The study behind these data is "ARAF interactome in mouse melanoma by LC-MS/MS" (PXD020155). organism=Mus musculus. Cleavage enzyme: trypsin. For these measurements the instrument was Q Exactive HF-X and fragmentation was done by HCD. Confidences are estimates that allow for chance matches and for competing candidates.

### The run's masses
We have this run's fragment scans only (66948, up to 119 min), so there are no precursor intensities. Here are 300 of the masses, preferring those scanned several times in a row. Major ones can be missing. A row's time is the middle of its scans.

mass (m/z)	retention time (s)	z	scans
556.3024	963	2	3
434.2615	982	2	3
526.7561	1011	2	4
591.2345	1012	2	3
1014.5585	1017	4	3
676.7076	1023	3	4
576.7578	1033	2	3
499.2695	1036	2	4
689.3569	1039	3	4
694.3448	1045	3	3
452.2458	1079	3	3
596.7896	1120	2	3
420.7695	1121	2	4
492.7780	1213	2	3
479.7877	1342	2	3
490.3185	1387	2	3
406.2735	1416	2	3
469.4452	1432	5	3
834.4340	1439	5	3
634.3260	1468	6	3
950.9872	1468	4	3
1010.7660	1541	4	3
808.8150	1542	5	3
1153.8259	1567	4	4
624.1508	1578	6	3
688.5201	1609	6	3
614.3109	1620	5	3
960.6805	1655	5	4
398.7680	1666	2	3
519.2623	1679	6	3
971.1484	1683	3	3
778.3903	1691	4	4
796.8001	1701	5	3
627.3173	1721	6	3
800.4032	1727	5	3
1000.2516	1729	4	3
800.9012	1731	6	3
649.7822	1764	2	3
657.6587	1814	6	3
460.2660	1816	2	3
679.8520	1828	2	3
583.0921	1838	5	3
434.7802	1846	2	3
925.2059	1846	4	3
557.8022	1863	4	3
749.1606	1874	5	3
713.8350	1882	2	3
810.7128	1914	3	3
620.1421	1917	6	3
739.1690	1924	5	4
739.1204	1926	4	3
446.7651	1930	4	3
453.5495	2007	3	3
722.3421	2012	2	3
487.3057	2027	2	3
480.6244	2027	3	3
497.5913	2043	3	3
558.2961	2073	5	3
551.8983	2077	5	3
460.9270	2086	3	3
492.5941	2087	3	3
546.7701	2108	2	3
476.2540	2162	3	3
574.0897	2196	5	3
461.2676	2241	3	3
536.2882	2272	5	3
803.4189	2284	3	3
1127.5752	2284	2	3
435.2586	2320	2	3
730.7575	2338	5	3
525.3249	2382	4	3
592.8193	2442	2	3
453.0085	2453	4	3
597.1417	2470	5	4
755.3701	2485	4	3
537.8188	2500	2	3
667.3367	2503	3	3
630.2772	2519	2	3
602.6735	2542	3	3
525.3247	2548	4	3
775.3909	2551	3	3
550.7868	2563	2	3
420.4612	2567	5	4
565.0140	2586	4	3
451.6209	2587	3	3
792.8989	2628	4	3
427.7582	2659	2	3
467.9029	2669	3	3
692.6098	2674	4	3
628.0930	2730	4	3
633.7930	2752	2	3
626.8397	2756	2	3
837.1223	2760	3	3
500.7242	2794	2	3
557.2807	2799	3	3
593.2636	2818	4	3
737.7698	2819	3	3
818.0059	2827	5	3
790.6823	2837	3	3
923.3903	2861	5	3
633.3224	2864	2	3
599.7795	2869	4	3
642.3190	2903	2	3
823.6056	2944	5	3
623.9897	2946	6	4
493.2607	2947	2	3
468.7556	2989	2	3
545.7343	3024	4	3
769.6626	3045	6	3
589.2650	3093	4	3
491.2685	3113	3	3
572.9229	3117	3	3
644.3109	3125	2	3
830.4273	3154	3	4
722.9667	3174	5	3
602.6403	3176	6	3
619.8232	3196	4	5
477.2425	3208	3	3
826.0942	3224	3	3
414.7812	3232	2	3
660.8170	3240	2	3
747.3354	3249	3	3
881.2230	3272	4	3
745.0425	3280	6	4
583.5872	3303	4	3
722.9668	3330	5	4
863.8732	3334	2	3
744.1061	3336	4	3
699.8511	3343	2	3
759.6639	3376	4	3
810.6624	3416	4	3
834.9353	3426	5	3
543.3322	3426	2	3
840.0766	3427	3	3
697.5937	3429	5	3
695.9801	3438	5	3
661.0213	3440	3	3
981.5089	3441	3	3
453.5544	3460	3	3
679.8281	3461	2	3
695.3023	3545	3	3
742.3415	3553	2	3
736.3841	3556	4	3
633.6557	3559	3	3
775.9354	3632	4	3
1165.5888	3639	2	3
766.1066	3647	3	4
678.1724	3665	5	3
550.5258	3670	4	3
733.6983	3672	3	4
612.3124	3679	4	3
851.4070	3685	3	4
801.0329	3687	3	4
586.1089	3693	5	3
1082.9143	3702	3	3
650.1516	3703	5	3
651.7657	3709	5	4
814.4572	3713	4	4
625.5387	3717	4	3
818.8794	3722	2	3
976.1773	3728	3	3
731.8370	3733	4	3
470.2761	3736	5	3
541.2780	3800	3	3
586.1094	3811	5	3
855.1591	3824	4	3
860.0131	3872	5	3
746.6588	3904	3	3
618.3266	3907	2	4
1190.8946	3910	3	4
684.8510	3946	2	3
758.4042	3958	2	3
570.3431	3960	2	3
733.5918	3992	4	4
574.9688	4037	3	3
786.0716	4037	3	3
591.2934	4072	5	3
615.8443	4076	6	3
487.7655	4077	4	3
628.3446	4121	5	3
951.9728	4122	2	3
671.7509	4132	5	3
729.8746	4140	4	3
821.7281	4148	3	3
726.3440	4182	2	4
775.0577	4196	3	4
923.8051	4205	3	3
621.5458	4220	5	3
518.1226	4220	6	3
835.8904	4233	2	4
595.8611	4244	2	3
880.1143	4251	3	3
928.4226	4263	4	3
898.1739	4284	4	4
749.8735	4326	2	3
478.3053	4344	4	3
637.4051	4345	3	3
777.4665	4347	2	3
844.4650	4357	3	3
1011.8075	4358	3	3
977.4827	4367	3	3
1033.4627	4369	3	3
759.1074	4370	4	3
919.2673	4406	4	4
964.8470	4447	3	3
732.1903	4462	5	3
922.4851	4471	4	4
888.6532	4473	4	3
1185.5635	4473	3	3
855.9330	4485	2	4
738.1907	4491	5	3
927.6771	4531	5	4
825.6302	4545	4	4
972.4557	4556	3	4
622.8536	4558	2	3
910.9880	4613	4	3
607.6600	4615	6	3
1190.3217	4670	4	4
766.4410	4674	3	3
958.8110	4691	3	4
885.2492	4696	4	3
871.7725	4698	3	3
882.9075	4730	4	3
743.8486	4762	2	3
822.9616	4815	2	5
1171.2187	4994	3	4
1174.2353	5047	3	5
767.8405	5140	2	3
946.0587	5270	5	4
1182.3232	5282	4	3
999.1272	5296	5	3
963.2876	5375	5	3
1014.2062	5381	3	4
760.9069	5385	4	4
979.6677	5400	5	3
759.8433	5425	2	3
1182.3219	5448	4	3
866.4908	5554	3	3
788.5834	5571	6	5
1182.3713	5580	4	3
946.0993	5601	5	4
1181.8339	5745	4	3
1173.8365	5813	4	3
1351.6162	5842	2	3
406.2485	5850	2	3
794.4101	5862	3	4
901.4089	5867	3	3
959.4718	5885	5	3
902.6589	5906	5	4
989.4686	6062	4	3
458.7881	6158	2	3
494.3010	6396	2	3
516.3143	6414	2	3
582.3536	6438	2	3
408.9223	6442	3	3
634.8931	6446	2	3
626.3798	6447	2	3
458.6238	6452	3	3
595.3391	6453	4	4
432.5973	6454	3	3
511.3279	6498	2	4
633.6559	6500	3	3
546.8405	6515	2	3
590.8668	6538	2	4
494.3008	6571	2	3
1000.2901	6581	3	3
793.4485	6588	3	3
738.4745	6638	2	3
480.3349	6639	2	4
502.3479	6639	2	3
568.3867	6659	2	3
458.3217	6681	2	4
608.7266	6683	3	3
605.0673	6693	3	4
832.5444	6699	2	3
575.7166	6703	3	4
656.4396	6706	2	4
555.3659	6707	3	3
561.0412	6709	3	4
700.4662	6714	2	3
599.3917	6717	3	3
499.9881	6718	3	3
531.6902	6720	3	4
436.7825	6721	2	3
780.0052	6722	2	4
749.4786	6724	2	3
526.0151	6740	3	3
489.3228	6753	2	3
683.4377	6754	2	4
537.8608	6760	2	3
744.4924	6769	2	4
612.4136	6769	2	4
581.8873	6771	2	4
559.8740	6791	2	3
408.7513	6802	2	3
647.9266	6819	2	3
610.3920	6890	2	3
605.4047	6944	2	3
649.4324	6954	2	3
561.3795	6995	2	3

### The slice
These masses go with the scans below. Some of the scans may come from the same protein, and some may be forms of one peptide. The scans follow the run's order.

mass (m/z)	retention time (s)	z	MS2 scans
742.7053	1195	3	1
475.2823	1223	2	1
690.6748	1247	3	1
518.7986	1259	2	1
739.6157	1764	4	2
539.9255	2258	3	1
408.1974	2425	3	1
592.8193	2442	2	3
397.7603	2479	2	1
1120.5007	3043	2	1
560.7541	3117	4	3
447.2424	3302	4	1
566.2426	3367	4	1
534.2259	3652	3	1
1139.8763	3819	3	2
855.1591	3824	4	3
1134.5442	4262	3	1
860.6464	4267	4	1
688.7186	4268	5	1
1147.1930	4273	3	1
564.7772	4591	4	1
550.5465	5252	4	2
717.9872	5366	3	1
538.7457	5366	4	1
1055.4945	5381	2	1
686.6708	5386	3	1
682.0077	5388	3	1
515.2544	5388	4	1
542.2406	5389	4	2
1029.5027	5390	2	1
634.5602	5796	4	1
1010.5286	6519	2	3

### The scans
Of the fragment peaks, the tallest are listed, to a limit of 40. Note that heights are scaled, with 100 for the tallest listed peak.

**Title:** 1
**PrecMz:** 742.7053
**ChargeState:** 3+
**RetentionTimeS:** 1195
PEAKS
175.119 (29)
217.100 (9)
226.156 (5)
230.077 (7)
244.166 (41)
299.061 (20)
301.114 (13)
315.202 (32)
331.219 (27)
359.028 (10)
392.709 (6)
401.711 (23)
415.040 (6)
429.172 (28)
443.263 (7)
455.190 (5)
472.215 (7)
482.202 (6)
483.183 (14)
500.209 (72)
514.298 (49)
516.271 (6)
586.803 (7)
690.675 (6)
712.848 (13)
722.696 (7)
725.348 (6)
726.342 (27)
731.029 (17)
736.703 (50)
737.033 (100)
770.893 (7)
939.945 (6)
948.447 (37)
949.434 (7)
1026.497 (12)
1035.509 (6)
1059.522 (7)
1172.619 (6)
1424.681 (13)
Top hit: GTFSHRHHVLHDQEVDRR
Estimated confidence: probable
Peak labels:
175.12	y1
331.22	y2
392.71	y6-H2O(2+)
401.71	y6(2+)
472.22	b8-NH3(2+)
586.80	b10(2+)
712.85	b12(2+)
736.70	parent-H2O(3+)
737.03	parent-NH3(3+)
770.89	y12(2+)
948.45	b16(2+)
1026.50	b17(2+)
1059.52	b9
1424.68	b12

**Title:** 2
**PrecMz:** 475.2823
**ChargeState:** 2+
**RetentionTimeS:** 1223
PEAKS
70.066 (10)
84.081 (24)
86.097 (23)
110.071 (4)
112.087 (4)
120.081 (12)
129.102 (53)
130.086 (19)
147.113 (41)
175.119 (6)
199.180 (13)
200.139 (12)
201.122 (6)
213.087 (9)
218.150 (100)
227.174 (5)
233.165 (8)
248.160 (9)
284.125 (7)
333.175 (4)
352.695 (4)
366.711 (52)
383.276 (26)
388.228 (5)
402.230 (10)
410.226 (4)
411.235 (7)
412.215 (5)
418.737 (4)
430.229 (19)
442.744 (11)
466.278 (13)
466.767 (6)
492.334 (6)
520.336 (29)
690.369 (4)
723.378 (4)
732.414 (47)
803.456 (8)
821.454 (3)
Top hit: LLRHPDAK
Estimated confidence: confident
Peak labels:
70.07	imm P
84.08	imm K-NH3
86.10	imm L/I
110.07	imm H
112.09	imm R-NH3
129.10	y1-H2O
130.09	y1-NH3
147.11	y1
199.18	a2
200.14	y2-H2O
201.12	y2-NH3
213.09	internal PD
218.15	y2
227.17	b2
284.13	internal PDA
333.18	y3
366.71	b6(2+)
383.28	b3
402.23	b7(2+)
410.23	y7-NH3(2+)
412.22	y4-H2O
418.74	y7(2+)
430.23	y4
466.28	parent-H2O(2+)
466.77	parent-NH3(2+)
520.34	b4
732.41	b6
803.46	b7

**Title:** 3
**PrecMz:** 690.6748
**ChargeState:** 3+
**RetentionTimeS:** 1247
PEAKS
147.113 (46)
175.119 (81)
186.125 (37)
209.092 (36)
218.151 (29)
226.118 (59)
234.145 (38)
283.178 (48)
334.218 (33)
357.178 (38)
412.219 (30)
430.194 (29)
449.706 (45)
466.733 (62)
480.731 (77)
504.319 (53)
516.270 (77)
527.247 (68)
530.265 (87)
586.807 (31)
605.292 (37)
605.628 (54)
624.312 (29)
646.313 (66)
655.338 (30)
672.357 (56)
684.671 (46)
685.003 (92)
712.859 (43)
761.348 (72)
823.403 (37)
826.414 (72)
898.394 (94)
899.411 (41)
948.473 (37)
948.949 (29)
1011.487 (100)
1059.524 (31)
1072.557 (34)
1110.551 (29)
Against scan 1, the neutral mass is about 156.09 Da lighter. The peaks in common include that scan's b9, b10(2+), b12(2+) and y1.
Top hit: GTFSHRHHVLHDQEVDR
Estimated confidence: probable
Peak labels:
175.12	y1
357.18	internal QEV
449.71	y7(2+)
480.73	b8(2+)
530.27	b9(2+)
586.81	b10(2+)
624.31	y10(2+)
646.31	y5
655.34	b11(2+)
684.67	parent-H2O(3+)
685.00	parent-NH3(3+)
712.86	b12(2+)
761.35	y6
823.40	b7
898.39	y7
1011.49	y8
1059.52	b9
1110.55	y9

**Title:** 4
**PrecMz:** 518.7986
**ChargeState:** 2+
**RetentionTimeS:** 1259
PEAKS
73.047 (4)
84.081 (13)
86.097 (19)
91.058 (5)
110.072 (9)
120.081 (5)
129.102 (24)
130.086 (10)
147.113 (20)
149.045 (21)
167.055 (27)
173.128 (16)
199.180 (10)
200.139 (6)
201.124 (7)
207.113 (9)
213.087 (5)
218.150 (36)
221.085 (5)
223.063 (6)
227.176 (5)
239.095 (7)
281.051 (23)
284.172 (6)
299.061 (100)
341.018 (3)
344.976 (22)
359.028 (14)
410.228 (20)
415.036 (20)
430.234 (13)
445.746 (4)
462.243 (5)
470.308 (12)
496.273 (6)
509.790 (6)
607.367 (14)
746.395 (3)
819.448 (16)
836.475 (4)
Compared with scan 2, this peptide measures about 87.03 Da heavier. The peaks in common include that scan's y1, y2 and y4. Shifted by that mass, divided by the ion's charge: scan 2's b3 to 470.31 (b4 here), b4 to 607.37 (b5 here), b6 to 819.45 (b7 here), b6(2+) to 410.23 (b7(2+) here), b7(2+) to 445.75 (b8(2+) here).
Top hit: SLLRHPDAK
Estimated confidence: confident
Peak labels:
84.08	imm K-NH3
86.10	imm L/I
110.07	imm H
129.10	y1-H2O
130.09	y1-NH3
147.11	y1
173.13	a2
200.14	y2-H2O
201.12	b2
218.15	y2
410.23	b7(2+)
430.23	y4
445.75	b8(2+)
470.31	b4
509.79	parent-H2O(2+)
607.37	b5
819.45	b7
836.48	y7

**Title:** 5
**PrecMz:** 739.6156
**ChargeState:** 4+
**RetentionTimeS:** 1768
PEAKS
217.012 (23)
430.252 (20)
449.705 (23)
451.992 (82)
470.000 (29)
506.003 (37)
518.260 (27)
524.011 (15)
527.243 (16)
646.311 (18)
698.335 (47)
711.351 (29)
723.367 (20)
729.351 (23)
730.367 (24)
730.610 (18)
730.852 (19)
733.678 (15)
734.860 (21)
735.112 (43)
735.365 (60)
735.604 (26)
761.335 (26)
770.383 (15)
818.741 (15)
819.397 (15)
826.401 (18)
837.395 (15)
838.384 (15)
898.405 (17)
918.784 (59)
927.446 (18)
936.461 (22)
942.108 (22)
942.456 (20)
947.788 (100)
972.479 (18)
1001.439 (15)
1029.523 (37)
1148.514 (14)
Top hit: LSGQDVERGTFSHRHHVLHDQEVDR via the M+1 peak
Estimated confidence: probable
Peak labels:
449.71	y7(2+)
518.26	y4
646.31	y5
729.35	b7
734.86	parent-H2O(4+)
735.11	parent-NH3(4+)
735.37	parent-NH3(4+) 13C
761.34	y6
770.38	b20(3+)
818.74	y20(3+)
898.41	y7
918.78	y23(3+)
927.45	b24(3+)
942.46	b9
947.79	y24(3+)
972.48	b17(2+)

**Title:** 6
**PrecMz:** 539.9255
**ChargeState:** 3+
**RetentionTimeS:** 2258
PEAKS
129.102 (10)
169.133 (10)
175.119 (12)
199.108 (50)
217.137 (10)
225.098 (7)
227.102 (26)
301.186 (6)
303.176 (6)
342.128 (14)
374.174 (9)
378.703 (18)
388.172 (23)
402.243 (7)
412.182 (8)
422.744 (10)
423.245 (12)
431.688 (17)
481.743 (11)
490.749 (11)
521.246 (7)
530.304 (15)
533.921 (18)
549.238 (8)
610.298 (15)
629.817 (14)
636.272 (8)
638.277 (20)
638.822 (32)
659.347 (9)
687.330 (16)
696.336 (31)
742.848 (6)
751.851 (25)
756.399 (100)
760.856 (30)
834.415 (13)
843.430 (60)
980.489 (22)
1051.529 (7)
Top hit: PEDGPAAHSPEQVQR
Estimated confidence: confident
Peak labels:
175.12	y1
199.11	a2
225.10	internal HS
227.10	b2
303.18	y2
342.13	b3
378.70	y6(2+)
388.17	b8(2+)
402.24	y3
431.69	b9(2+)
481.74	y8-H2O(2+)
490.75	y8(2+)
530.30	y4
533.92	parent-H2O(3+)
629.82	y12-H2O(2+)
638.28	b7
638.82	y12(2+)
659.35	y5
687.33	y13-H2O(2+)
696.34	y13(2+)
751.85	y14-H2O(2+)
756.40	y6
760.86	y14(2+)
843.43	y7
980.49	y8
1051.53	y9

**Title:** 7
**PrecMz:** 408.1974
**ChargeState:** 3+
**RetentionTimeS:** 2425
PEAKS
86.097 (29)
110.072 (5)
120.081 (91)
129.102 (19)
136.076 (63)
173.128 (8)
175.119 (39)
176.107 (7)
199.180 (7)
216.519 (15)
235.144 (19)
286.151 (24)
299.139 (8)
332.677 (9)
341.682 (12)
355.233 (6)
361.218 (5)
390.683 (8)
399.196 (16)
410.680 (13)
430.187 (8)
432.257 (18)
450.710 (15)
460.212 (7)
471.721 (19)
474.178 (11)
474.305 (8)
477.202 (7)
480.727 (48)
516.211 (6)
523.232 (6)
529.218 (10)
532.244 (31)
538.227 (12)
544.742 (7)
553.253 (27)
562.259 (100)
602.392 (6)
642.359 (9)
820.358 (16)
Top hit: VYYDLVKER + a calcium ion in place of two protons (+37.947 Da) (site open)
Estimated confidence: probable
Peak labels:
86.10	imm L/I
136.08	imm Y
175.12	y1
235.14	a2
286.15	y2-H2O
390.68	y6-NH3(2+)
399.20	y6(2+)
432.26	y3
460.21	b7(2+)
471.72	y7-H2O(2+)
480.73	y7(2+)
553.25	y8-H2O(2+)
562.26	y8(2+)

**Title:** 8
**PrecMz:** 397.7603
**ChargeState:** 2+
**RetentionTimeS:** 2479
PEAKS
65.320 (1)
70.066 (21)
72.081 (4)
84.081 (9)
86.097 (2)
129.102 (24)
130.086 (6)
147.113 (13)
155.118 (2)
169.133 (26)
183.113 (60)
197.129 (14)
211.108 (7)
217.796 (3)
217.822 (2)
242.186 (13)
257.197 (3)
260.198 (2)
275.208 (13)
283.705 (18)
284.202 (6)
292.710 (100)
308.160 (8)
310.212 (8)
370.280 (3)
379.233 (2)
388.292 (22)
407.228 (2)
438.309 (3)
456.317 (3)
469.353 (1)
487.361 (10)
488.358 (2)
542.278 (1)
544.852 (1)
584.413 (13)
Top hit: (pyro)-QVPVLKK
Estimated confidence: confident
Peak labels:
70.07	imm P
72.08	imm V
84.08	imm K-NH3
86.10	imm L/I
129.10	y1-H2O
130.09	y1-NH3
147.11	y1
169.13	internal VP-CO
183.11	a2
197.13	internal VP
211.11	b2
242.19	internal LK
257.20	y2-H2O
275.21	y2
292.71	y5(2+)
308.16	b3
310.21	internal PVL
370.28	y3-H2O
379.23	a4
388.29	y3
407.23	b4
438.31	internal PVLK
469.35	y4-H2O
487.36	y4
584.41	y5

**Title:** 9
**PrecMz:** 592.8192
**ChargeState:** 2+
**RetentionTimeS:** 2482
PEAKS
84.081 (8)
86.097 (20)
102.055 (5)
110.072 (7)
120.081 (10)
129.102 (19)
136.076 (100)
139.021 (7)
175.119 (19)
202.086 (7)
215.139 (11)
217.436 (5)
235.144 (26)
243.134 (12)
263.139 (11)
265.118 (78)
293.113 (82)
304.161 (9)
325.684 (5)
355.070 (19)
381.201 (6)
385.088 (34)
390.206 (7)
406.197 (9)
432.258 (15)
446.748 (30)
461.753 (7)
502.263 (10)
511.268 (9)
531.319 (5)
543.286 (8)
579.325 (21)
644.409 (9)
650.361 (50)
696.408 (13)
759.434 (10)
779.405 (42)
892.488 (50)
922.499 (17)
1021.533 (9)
Relative to scan 7, the neutral mass is about 37.95 Da lighter. The peaks in common include scan 7's y1 and y3. Shifted by that mass, divided by the ion's charge: that scan's y7(2+) to 461.75, y8(2+) to 543.29.
Top hit: VYYDLVKER
Estimated confidence: confident
Peak labels:
84.08	imm K-NH3
86.10	imm L/I
102.06	imm E
136.08	imm Y
175.12	y1
235.14	a2
263.14	b2
304.16	y2
432.26	y3
461.75	y7(2+)
543.29	y8(2+)
644.41	y5
759.43	y6
922.50	y7
Apparently also in the isolation window: YELEAFKER [z=2] - b2 293.11, b3 406.20, y4 579.33, y5 650.36, y6 779.41, y7 892.49, y8 1021.53

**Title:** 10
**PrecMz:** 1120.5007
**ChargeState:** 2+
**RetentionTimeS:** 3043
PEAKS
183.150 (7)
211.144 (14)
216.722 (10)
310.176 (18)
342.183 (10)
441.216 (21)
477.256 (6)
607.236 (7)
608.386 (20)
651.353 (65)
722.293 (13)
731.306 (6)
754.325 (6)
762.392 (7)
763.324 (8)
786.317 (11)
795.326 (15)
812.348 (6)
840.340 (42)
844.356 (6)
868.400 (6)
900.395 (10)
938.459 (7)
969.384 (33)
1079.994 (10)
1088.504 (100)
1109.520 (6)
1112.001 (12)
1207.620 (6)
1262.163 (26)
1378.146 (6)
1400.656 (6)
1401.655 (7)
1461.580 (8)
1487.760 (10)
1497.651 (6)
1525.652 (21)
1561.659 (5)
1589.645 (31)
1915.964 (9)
Top hit: RGHNEMDEPM(ox)FTQPLMYK
Estimated confidence: probable
Peak labels:
183.15	internal PL-CO
211.14	internal PL
310.18	y2
342.18	internal PLM
441.22	y3
607.24	b10(2+)
651.35	y5
722.29	b12-H2O(2+)
762.39	y6-NH3
786.32	b13-H2O(2+)
795.33	b13(2+)
812.35	a7
840.34	b7
900.40	b15(2+)
969.38	b8
1088.50	parent-CH4SO(2+)
1207.62	y10-CH4SO
1400.66	y11
1401.66	y11 13C
1461.58	b12
1525.65	b13-CH4SO
1561.66	a13
1589.65	b13

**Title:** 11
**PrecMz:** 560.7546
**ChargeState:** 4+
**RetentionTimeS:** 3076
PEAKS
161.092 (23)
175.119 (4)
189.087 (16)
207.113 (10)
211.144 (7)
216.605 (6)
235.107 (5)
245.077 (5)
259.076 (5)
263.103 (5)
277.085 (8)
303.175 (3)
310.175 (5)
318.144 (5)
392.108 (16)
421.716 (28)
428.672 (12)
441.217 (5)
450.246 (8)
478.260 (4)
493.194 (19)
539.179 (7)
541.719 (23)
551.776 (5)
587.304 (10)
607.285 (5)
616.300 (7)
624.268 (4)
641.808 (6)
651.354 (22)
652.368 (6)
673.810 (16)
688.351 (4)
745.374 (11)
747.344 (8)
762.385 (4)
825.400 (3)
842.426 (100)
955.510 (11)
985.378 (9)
The same neutral mass as scan 10, at another charge. A modification may sit on another residue here, which would move the fragments between the two sites. Shared peaks include scan 10's y2, y3 and y5.
Top hit: RGHNEM(ox)DEPMFTQPLMYK
Estimated confidence: probable
Peak labels:
310.18	y2
428.67	b7(2+)
441.22	y3
493.19	b8(2+)
541.72	b9(2+)
651.35	y5
762.39	y6-NH3
985.38	b8

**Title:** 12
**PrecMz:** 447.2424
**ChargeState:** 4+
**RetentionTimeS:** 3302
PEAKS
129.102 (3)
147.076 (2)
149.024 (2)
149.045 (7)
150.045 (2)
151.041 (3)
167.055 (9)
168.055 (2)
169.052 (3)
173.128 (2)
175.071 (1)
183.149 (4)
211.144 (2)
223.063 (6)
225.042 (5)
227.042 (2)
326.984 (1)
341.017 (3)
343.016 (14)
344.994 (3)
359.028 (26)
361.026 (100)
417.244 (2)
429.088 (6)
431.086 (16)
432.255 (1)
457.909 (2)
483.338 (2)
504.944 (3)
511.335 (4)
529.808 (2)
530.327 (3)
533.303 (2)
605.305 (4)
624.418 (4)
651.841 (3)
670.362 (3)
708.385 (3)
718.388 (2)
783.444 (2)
Top hit: SSVPLEDFKIHTGLSR
Estimated confidence: probable
Peak labels:
147.08	a2
175.07	b2
432.26	y4
504.94	y13(3+)
529.81	y9(2+)
533.30	y5
651.84	y11(2+)
670.36	y6
708.39	y12(2+)
783.44	y7

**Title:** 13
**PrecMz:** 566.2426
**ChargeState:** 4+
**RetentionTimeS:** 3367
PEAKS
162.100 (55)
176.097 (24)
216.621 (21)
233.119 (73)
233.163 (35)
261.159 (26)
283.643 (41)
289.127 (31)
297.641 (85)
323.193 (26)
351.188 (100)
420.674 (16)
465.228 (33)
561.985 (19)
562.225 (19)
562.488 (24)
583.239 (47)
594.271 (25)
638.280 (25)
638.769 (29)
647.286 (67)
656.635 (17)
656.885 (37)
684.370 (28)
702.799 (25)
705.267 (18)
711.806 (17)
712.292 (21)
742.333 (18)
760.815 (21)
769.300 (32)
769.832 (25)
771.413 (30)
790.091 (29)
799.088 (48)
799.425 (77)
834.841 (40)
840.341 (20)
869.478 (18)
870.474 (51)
Top hit: unidentified

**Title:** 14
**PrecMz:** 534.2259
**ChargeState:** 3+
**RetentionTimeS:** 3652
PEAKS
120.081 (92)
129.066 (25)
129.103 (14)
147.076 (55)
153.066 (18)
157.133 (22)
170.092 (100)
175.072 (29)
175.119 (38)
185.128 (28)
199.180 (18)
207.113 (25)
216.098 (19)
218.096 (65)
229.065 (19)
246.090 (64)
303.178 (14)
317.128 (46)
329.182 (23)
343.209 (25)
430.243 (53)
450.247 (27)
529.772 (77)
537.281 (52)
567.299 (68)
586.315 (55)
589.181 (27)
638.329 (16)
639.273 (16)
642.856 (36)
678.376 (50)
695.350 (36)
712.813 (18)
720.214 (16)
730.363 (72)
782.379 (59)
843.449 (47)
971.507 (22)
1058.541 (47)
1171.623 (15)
Top hit: SSFDQMVSGTSFQR and an aluminium ion in place of three protons (+23.958 Da), position not fixed by the fragments
Estimated confidence: probable
Peak labels:
120.08	imm F
147.08	a2
175.07	b2
175.12	y1
303.18	y2
450.25	y3
537.28	y4
589.18	b5
638.33	y5
695.35	y6
720.21	b6
782.38	y7

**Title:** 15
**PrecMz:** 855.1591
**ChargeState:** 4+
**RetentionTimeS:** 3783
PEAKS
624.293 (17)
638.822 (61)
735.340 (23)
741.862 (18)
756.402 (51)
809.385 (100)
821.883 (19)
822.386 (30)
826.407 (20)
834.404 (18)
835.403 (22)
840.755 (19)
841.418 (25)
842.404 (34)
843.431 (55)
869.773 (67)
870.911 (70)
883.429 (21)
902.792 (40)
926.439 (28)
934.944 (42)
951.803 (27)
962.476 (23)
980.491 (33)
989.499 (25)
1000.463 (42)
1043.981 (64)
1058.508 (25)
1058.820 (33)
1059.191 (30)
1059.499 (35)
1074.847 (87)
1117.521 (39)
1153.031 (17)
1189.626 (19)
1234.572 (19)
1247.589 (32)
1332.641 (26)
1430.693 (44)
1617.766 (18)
Relative to scan 6, the neutral mass is about 1799.85 Da heavier. Recurring here: that scan's y6, y7, y8 and y12(2+).
Top hit: SSFDQM(ox)VSGTSFQRLIPEDGPAAHSPEQVQR
Estimated confidence: probable
Peak labels:
638.82	y12(2+)
756.40	y6
809.39	y15(2+)
826.41	y7-NH3
840.76	y23(3+)
843.43	y7
869.77	y24(3+)
902.79	y25(3+)
951.80	y26(3+)
962.48	y8-H2O
980.49	y8
1617.77	y15

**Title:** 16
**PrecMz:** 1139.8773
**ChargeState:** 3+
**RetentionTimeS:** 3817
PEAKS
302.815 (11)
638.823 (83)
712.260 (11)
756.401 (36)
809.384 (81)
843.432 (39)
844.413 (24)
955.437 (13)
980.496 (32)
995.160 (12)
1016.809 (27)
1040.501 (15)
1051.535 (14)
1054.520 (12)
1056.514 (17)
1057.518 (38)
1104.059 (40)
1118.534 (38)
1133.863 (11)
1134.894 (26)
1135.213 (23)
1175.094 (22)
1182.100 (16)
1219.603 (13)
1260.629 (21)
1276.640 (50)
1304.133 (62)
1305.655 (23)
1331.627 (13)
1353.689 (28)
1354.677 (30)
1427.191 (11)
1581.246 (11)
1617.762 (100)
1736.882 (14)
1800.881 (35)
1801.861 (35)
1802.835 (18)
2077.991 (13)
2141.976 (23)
The same neutral mass as scan 15, at another charge. The peaks in common include scan 15's y6, y7, y8, y12(2+), y15 and y15(2+).
Top hit: SSFDQM(ox)VSGTSFQRLIPEDGPAAHSPEQVQR
Estimated confidence: probable
Peak labels:
638.82	y12(2+)
712.26	b6
756.40	y6
809.38	y15(2+)
843.43	y7
980.50	y8
1051.54	y9
1133.86	parent-H2O(3+)
1219.60	y11
1260.63	y23(2+)
1276.64	y12
1304.13	y24(2+)
1331.63	b25(2+)
1353.69	y25(2+)
1427.19	y26(2+)
1617.76	y15
1800.88	b16
2077.99	b19-CH4SO
2141.98	b19

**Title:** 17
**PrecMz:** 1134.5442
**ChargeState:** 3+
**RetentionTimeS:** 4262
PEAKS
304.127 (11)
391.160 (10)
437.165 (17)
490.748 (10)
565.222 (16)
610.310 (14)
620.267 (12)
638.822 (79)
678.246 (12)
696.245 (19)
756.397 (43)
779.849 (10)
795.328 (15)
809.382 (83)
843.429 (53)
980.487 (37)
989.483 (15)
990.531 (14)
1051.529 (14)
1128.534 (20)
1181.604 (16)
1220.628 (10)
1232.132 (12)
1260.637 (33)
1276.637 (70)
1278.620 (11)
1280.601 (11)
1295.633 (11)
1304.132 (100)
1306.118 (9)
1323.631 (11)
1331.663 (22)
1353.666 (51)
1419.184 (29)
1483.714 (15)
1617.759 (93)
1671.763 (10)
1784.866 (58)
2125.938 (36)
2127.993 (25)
Against scan 15, the neutral mass is about 16.00 Da lighter. Shared peaks include scan 15's y6, y7, y8, y12(2+), y15 and y15(2+).
Top hit: SSFDQMVSGTSFQRLIPEDGPAAHSPEQVQR
Estimated confidence: confident
Peak labels:
304.13	b3-H2O
391.16	internal FDQ
437.17	b4
490.75	y8(2+)
565.22	b5
610.31	y11(2+)
638.82	y12(2+)
678.25	b6-H2O
756.40	y6
779.85	b14(2+)
795.33	b7
809.38	y15(2+)
843.43	y7
980.49	y8
1051.53	y9
1128.53	parent-H2O(3+)
1181.60	y21(2+)
1232.13	y22(2+)
1260.64	y23(2+)
1276.64	y12
1295.63	y24-NH3(2+)
1304.13	y24(2+)
1323.63	b25(2+)
1353.67	y25(2+)
1419.18	y26(2+)
1617.76	y15
1671.76	b15
1784.87	b16

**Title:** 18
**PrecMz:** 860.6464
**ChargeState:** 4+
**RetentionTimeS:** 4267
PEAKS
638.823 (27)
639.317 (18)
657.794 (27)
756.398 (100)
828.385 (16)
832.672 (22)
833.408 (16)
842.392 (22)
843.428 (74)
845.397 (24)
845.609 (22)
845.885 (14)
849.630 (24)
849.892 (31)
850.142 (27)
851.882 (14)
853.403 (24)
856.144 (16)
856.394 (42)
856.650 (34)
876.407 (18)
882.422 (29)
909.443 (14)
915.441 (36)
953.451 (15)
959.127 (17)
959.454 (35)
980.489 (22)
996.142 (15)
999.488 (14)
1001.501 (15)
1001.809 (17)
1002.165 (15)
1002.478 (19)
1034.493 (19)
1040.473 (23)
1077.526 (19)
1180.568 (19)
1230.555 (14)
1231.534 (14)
Top hit: SSFDQMVSGTSFQRLIPEDGPAAHSPEQVQR with a calcium ion in place of two protons (+37.947 Da); the site is not settled
Estimated confidence: possible
Peak labels:
638.82	y12(2+)
756.40	y6
843.43	y7
853.40	y23(3+)
856.14	parent-H2O(4+)
856.39	parent-NH3(4+)
856.65	parent-NH3(4+) 13C
882.42	y24(3+)
915.44	y25(3+)
959.13	y26(3+)
959.45	y26(3+) 13C
980.49	y8
1001.81	y27(3+)
1034.49	y9-NH3
1230.56	b23(2+)

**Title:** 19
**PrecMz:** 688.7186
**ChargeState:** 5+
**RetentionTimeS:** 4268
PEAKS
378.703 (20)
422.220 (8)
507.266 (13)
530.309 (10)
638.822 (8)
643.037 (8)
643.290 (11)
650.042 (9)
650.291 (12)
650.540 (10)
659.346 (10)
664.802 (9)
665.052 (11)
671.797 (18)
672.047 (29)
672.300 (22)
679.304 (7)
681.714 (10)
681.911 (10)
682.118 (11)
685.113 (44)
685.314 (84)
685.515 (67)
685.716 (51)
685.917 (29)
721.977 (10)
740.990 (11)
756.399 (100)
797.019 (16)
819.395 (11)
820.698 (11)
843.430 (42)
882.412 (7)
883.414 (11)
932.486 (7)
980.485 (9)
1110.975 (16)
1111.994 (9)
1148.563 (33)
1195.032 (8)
Top hit: SSFDQMVSGTSFQRLIPEDGPAAHSPEQVQR with a calcium ion in place of two protons (+37.947 Da) (unlocalised)
Estimated confidence: possible
Peak labels:
378.70	y6(2+)
422.22	y7(2+)
530.31	y4
638.82	y12(2+)
659.35	y5
685.11	parent-H2O(5+)
685.31	parent-NH3(5+)
685.52	parent-NH3(5+) 13C
685.72	parent-NH3(5+) 13C2
685.92	parent-NH3(5+) 13C3
756.40	y6
843.43	y7
882.41	y24(3+)
980.49	y8
1110.98	b20(2+)
1195.03	b22(2+)

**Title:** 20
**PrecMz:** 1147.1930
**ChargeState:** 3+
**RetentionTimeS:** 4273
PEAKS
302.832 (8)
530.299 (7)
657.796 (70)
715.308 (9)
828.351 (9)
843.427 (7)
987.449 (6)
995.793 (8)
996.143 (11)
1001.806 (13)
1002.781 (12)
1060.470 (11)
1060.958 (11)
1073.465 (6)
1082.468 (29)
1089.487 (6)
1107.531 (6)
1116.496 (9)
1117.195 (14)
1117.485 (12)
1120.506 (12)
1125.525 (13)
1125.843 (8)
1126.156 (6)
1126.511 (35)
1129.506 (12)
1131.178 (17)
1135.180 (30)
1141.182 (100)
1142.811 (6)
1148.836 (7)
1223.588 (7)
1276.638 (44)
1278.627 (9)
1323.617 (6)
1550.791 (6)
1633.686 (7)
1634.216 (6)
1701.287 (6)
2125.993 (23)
Top hit: SSFDQMVSGTSFQRLIPEDGPAAHSPEQVQR with a calcium ion in place of two protons (+37.947 Da); the site is not settled
Estimated confidence: possible
Peak labels:
530.30	y4
715.31	y13(2+)
828.35	y15(2+)
843.43	y7
1073.47	b19-H2O(2+)
1082.47	b19(2+)
1141.18	parent-H2O(3+)
1276.64	y12

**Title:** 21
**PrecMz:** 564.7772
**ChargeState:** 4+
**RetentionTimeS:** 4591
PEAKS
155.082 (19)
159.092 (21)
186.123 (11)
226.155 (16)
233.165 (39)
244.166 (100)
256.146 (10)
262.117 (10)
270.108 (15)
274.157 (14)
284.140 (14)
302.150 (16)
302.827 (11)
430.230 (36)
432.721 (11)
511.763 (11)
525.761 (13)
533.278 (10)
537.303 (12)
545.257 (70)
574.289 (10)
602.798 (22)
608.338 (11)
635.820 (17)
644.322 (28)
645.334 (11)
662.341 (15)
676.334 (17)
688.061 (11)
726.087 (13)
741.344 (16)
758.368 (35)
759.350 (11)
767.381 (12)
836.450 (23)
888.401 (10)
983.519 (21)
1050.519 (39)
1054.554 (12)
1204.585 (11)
Top hit: KHWLDSPWPGFFNVDGEPK
Estimated confidence: confident
Peak labels:
155.08	internal PG
159.09	imm W
226.16	y2-H2O
244.17	y2
256.15	internal PW-CO
262.12	internal FN
274.16	b4-H2O(2+)
284.14	internal PW
302.15	internal PGF
430.23	y4
432.72	b7(2+)
525.76	b8(2+)
545.26	y5
574.29	b9(2+)
602.80	b10(2+)
644.32	y6
662.34	b5-H2O
676.33	b11(2+)
741.34	y7-NH3
758.37	y7
767.38	b6
888.40	y8-NH3
1050.52	b8
1204.59	b10

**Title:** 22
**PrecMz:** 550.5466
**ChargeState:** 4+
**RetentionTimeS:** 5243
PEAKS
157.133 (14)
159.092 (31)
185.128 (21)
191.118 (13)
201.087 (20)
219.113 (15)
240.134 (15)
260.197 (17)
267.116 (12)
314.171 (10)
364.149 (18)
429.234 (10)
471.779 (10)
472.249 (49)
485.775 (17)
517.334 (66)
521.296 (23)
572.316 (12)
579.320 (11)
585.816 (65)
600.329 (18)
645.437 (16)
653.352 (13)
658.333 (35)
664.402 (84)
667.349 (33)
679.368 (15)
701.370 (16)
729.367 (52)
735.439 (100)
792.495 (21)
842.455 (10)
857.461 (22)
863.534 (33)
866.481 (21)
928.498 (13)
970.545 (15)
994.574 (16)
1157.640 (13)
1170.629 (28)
Top hit: KRTVDWALAEYMAFGSLLK
Estimated confidence: confident
Peak labels:
157.13	internal AL-CO
159.09	imm W
185.13	internal AL
191.12	internal AF-CO
201.09	internal AE
219.11	internal AF
260.20	y2
314.17	internal LAE
364.15	internal AEY
429.23	b7(2+)
472.25	internal RTVD
485.78	b8(2+)
517.33	y5
521.30	b9(2+)
585.82	b10(2+)
664.40	y6
667.35	b11(2+)
735.44	y7
857.46	b7
866.48	y8
970.55	b8
1170.63	b10

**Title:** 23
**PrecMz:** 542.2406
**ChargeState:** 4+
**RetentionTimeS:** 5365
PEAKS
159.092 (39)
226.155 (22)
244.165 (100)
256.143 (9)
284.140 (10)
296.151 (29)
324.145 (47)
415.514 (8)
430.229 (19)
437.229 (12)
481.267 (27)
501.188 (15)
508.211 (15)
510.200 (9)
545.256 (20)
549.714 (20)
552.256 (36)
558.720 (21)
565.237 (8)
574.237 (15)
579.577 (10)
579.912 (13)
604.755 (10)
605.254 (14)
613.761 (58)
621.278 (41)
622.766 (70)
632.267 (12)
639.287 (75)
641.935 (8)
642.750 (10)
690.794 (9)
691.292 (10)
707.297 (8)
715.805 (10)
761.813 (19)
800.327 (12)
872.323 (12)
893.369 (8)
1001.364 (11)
Top hit: no reliable match

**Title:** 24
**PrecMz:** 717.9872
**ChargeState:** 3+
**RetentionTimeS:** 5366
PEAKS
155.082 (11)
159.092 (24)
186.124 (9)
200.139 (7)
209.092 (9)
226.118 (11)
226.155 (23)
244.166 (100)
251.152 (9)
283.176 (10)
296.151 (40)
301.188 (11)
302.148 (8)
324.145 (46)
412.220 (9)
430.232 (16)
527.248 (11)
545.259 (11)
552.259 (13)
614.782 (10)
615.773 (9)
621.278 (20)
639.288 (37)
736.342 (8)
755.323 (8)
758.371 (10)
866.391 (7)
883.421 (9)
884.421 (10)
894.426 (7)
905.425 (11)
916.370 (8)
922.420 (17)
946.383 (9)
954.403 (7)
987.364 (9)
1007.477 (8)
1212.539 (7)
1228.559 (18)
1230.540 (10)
Top hit: none found

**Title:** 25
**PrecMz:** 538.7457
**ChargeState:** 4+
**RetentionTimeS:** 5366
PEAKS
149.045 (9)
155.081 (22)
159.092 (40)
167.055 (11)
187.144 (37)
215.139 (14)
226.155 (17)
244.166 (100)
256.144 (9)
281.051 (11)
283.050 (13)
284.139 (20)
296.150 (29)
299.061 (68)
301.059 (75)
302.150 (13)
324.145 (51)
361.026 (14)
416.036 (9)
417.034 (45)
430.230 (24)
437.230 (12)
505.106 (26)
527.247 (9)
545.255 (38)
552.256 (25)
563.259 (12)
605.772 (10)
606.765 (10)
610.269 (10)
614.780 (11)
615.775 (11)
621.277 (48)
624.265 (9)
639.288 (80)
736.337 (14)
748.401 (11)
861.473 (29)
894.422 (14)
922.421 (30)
Top hit: none found

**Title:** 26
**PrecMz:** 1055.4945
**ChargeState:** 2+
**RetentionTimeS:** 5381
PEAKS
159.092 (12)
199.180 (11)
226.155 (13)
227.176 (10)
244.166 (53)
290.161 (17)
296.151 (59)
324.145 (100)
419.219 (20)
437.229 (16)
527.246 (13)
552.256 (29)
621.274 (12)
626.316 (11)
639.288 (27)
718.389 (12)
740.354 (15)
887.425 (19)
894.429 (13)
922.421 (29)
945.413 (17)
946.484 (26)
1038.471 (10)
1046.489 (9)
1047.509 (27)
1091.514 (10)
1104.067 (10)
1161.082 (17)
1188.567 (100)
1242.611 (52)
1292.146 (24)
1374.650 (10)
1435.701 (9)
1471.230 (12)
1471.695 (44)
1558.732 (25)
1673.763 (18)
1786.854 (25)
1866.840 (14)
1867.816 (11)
Top hit: HWLDSPWPGFFNVD(-h2o)GEPK
Estimated confidence: likely
Other contenders: HWLDSPWPGFFNVDGE(-h2o)PK - unlikely
Same sequence; the site is what is uncertain.
Peak labels for the leading candidate:
159.09	imm W
226.16	y2-H2O
244.17	y2
296.15	a2
324.15	b2
419.22	b3-H2O
437.23	b3
527.25	y5
552.26	b4
621.27	b5-H2O
626.32	y6
639.29	b5
740.35	y7
887.43	y8
894.43	a7
922.42	b7
1046.49	parent-H2O(2+)
1091.51	y10
1188.57	y11
1374.65	y12
1471.70	y13
1558.73	y14
1673.76	y15
1786.85	y16

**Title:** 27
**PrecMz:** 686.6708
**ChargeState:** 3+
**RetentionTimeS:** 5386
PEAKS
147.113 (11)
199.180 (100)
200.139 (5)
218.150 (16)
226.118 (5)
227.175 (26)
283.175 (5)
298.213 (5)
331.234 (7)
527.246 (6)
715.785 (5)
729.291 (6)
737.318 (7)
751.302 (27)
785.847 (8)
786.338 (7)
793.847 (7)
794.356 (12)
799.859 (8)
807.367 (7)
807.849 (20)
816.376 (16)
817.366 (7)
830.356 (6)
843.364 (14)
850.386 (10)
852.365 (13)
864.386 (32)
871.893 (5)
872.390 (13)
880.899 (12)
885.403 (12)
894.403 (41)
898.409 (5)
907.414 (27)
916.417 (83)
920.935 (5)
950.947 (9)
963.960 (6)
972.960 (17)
Top hit: LIAEGTVTLQEFEEEIAK + a calcium ion in place of two protons (+37.947 Da) (site open)
Estimated confidence: possible
Peak labels:
147.11	y1
199.18	a2
200.14	y2-H2O
218.15	y2
227.18	b2
298.21	b3
331.23	y3
807.37	y14-H2O(2+)
816.38	y14(2+)
871.89	y15-H2O(2+)
872.39	y15-NH3(2+)
880.90	y15(2+)
907.41	y16-H2O(2+)
916.42	y16(2+)
963.96	y17-H2O(2+)
972.96	y17(2+)

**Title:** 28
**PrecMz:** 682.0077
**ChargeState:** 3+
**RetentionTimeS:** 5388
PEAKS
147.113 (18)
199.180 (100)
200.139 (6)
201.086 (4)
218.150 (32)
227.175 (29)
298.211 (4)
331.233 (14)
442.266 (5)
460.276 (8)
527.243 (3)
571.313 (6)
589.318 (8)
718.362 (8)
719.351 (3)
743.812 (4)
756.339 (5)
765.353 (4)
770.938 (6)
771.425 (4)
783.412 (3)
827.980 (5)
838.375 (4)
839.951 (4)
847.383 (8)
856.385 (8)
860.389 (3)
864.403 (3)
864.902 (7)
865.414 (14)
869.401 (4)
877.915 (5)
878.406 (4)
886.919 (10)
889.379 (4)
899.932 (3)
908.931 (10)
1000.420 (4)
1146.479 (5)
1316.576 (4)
Top hit: LIAEGTVTLQEFEEEIAK, carrying an aluminium ion in place of three protons (+23.958 Da) at an undetermined site
Estimated confidence: probable
Peak labels:
147.11	y1
199.18	a2
200.14	y2-H2O
201.09	internal AE
218.15	y2
227.18	b2
298.21	b3
331.23	y3
442.27	y4-H2O
460.28	y4
571.31	y5-H2O
589.32	y5
718.36	y6
864.90	y15-H2O(2+)
1000.42	y8-H2O
1146.48	y9

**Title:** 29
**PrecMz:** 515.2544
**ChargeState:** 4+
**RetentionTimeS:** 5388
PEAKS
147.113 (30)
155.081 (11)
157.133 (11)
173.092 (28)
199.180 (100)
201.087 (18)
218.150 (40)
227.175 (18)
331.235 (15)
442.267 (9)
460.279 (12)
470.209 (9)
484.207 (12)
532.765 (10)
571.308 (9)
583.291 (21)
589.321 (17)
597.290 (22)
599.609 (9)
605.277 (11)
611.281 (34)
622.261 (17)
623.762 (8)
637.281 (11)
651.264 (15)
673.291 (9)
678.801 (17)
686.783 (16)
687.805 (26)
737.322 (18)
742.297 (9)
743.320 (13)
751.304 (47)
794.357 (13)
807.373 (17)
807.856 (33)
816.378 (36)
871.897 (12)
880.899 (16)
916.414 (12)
Compared with scan 28, the neutral mass is about 13.99 Da heavier. Shared peaks include that scan's b2, y1, y2, y3, y4 and y5.
Top hit: LIAEGTVTLQEFEEEIAK and a calcium ion in place of two protons (+37.947 Da), position not fixed by the fragments
Estimated confidence: probable
Peak labels:
147.11	y1
173.09	internal AE-CO
199.18	a2
201.09	internal AE
218.15	y2
227.18	b2
331.24	y3
442.27	y4-H2O
460.28	y4
571.31	y5-H2O
589.32	y5
637.28	y10(2+)
678.80	y11-H2O(2+)
687.81	y11(2+)
807.37	y14-H2O(2+)
807.86	y14-NH3(2+)
816.38	y14(2+)
871.90	y15-H2O(2+)
880.90	y15(2+)
916.41	y16(2+)

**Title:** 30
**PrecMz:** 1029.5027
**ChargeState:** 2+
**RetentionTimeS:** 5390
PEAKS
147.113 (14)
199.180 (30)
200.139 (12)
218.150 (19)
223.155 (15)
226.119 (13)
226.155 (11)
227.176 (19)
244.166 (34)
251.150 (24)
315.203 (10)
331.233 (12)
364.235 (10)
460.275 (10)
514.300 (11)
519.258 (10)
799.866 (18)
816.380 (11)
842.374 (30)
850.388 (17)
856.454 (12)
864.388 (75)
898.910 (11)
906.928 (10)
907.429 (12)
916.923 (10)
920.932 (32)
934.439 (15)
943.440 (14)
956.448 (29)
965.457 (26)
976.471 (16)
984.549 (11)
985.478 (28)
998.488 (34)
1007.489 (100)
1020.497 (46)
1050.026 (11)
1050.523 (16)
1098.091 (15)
Top hit: LIAEGTVTLQEFEEEIAK + a calcium ion in place of two protons (+37.947 Da) (site open)
Estimated confidence: possible
Peak labels:
147.11	y1
199.18	a2
200.14	y2-H2O
218.15	y2
227.18	b2
331.23	y3
460.28	y4
816.38	y14(2+)
1020.50	parent-H2O(2+)

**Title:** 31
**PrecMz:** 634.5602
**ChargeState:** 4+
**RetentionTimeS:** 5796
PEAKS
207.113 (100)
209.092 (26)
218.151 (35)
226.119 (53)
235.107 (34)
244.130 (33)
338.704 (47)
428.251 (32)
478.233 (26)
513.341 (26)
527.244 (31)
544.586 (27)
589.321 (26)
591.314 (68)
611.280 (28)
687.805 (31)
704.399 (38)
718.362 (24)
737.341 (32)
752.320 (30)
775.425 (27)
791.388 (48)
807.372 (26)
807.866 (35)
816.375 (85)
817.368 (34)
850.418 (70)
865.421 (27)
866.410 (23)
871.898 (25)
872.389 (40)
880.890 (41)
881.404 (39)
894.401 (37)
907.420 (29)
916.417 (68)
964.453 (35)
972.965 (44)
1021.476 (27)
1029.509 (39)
Relative to scan 29, this peptide measures about 477.22 Da heavier. The peaks in common include that scan's y2, y5, y11(2+), y14(2+), y15(2+) and y16(2+). Moved by the same mass: that scan's b2 to 704.40 (b6 here).
Top hit: YADKLIAEGTVTLQEFEEEIAK, carrying a calcium ion in place of two protons (+37.947 Da) at an undetermined site
Estimated confidence: probable
Peak labels:
207.11	a2
218.15	y2
235.11	b2
244.13	internal DK
428.25	internal ADKL
478.23	b4
589.32	y5
591.31	b5
687.81	y11(2+)
704.40	b6
718.36	y6
737.34	y12(2+)
775.43	b7
791.39	y21(3+)
807.37	y14-H2O(2+)
807.87	y14-NH3(2+)
816.38	y14(2+)
865.42	y7
871.90	y15-H2O(2+)
872.39	y15-NH3(2+)
880.89	y15(2+)
907.42	y16-H2O(2+)
916.42	y16(2+)
964.45	y17-NH3(2+)
972.97	y17(2+)
1029.51	y18(2+)

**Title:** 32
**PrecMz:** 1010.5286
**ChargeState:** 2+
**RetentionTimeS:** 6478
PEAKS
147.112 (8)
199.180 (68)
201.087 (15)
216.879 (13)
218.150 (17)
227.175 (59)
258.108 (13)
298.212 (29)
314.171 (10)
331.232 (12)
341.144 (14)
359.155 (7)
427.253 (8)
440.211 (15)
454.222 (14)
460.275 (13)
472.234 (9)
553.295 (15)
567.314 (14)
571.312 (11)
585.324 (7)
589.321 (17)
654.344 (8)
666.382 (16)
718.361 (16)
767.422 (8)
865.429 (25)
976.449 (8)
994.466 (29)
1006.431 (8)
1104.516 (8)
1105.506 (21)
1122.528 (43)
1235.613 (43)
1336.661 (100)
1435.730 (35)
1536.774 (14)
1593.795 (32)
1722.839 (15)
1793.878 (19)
Compared with scan 28, this peptide measures about 23.96 Da lighter. Recurring here: scan 28's b2, b3, y1, y2, y3, y4, y5 and y6. Shifted by that mass: scan 28's y9 to 1122.53.
Top hit: LIAEGTVTLQEFEEEIAK
Estimated confidence: confident
Peak labels:
147.11	y1
199.18	a2
201.09	internal AE
218.15	y2
227.18	b2
258.11	internal QE
298.21	b3
314.17	internal IAE
331.23	y3
359.16	internal AEGT
427.25	b4
460.28	y4
567.31	b6-H2O
571.31	y5-H2O
585.32	b6
589.32	y5
666.38	b7-H2O
718.36	y6
767.42	b8-H2O
865.43	y7
994.47	y8
1104.52	y9-H2O
1105.51	y9-NH3
1122.53	y9
1235.61	y10
1336.66	y11
1435.73	y12
1536.77	y13
1593.80	y14
1722.84	y15
1793.88	y16

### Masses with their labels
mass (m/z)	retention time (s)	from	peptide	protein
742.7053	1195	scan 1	GTFSHRHHVLHDQEVDRR	Ogdhl
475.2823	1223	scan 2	LLRHPDAK	Ogdhl
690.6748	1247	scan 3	GTFSHRHHVLHDQEVDR	Ogdhl
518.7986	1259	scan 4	SLLRHPDAK	Ogdhl
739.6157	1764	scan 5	LSGQDVERGTFSHRHHVLHDQEVDR via the M+1 peak	Ogdhl
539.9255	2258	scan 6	PEDGPAAHSPEQVQR	Ogdhl
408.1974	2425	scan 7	VYYDLVKER, carrying a calcium ion in place of two protons (+37.947 Da) at an undetermined site	Ogdhl
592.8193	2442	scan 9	VYYDLVKER	Ogdhl
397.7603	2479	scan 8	(pyro)-QVPVLKK	Ogdhl
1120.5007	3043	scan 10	RGHNEMDEPM(ox)FTQPLMYK	Ogdhl
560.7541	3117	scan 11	RGHNEM(ox)DEPMFTQPLMYK	Ogdhl
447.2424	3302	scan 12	SSVPLEDFKIHTGLSR	Ogdhl
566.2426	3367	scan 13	unknown	-
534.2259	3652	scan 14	SSFDQMVSGTSFQR with an aluminium ion in place of three protons (+23.958 Da); the site is not settled	Ogdhl
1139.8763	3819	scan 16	SSFDQM(ox)VSGTSFQRLIPEDGPAAHSPEQVQR	Ogdhl
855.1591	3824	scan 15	SSFDQM(ox)VSGTSFQRLIPEDGPAAHSPEQVQR	Ogdhl
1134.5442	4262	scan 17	SSFDQMVSGTSFQRLIPEDGPAAHSPEQVQR	Ogdhl
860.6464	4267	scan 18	SSFDQMVSGTSFQRLIPEDGPAAHSPEQVQR with a calcium ion in place of two protons (+37.947 Da); the site is not settled (only a guess)	Ogdhl, if the peptide is right
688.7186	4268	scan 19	SSFDQMVSGTSFQRLIPEDGPAAHSPEQVQR plus a calcium ion in place of two protons (+37.947 Da), site not determined (only a guess)	Ogdhl, if the peptide is right
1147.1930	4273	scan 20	SSFDQMVSGTSFQRLIPEDGPAAHSPEQVQR plus a calcium ion in place of two protons (+37.947 Da), site not determined (only a guess)	Ogdhl, if the peptide is right
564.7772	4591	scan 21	KHWLDSPWPGFFNVDGEPK	Ogdhl
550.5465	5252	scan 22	KRTVDWALAEYMAFGSLLK	Ogdhl
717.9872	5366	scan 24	unknown	-
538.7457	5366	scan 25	unknown	-
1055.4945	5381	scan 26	HWLDSPWPGFFNVD(-h2o)GEPK (site uncertain)	Ogdhl
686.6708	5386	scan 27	LIAEGTVTLQEFEEEIAK plus a calcium ion in place of two protons (+37.947 Da), site not determined (only a guess)	Ogdhl, if the peptide is right
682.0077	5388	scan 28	LIAEGTVTLQEFEEEIAK, carrying an aluminium ion in place of three protons (+23.958 Da) at an undetermined site	Ogdhl
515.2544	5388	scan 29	LIAEGTVTLQEFEEEIAK with a calcium ion in place of two protons (+37.947 Da) (unlocalised)	Ogdhl
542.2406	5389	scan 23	unknown	-
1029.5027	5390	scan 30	LIAEGTVTLQEFEEEIAK with a calcium ion in place of two protons (+37.947 Da) (unlocalised) (only a guess)	Ogdhl, if the peptide is right
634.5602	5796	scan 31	YADKLIAEGTVTLQEFEEEIAK with a calcium ion in place of two protons (+37.947 Da) (unlocalised)	Ogdhl
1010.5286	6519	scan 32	LIAEGTVTLQEFEEEIAK	Ogdhl

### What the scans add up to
- Scans 1, 2, 3, 4, 5, 6, 7, 8, 9, 10, 11, 12, 14, 15, 16, 17, 21, 22, 26, 28, 29, 31 and 32: 17 peptides of 2-oxoglutarate dehydrogenase-like, mitochondrial (Ogdhl, B2RXT3). These scans cover residues 498-515, 520-548, 569-587, 609-624, 635-653, 660-685, 847-886 and 894-902 of its 1010 residues. Scans 18, 19, 20, 27 and 30 may belong here too.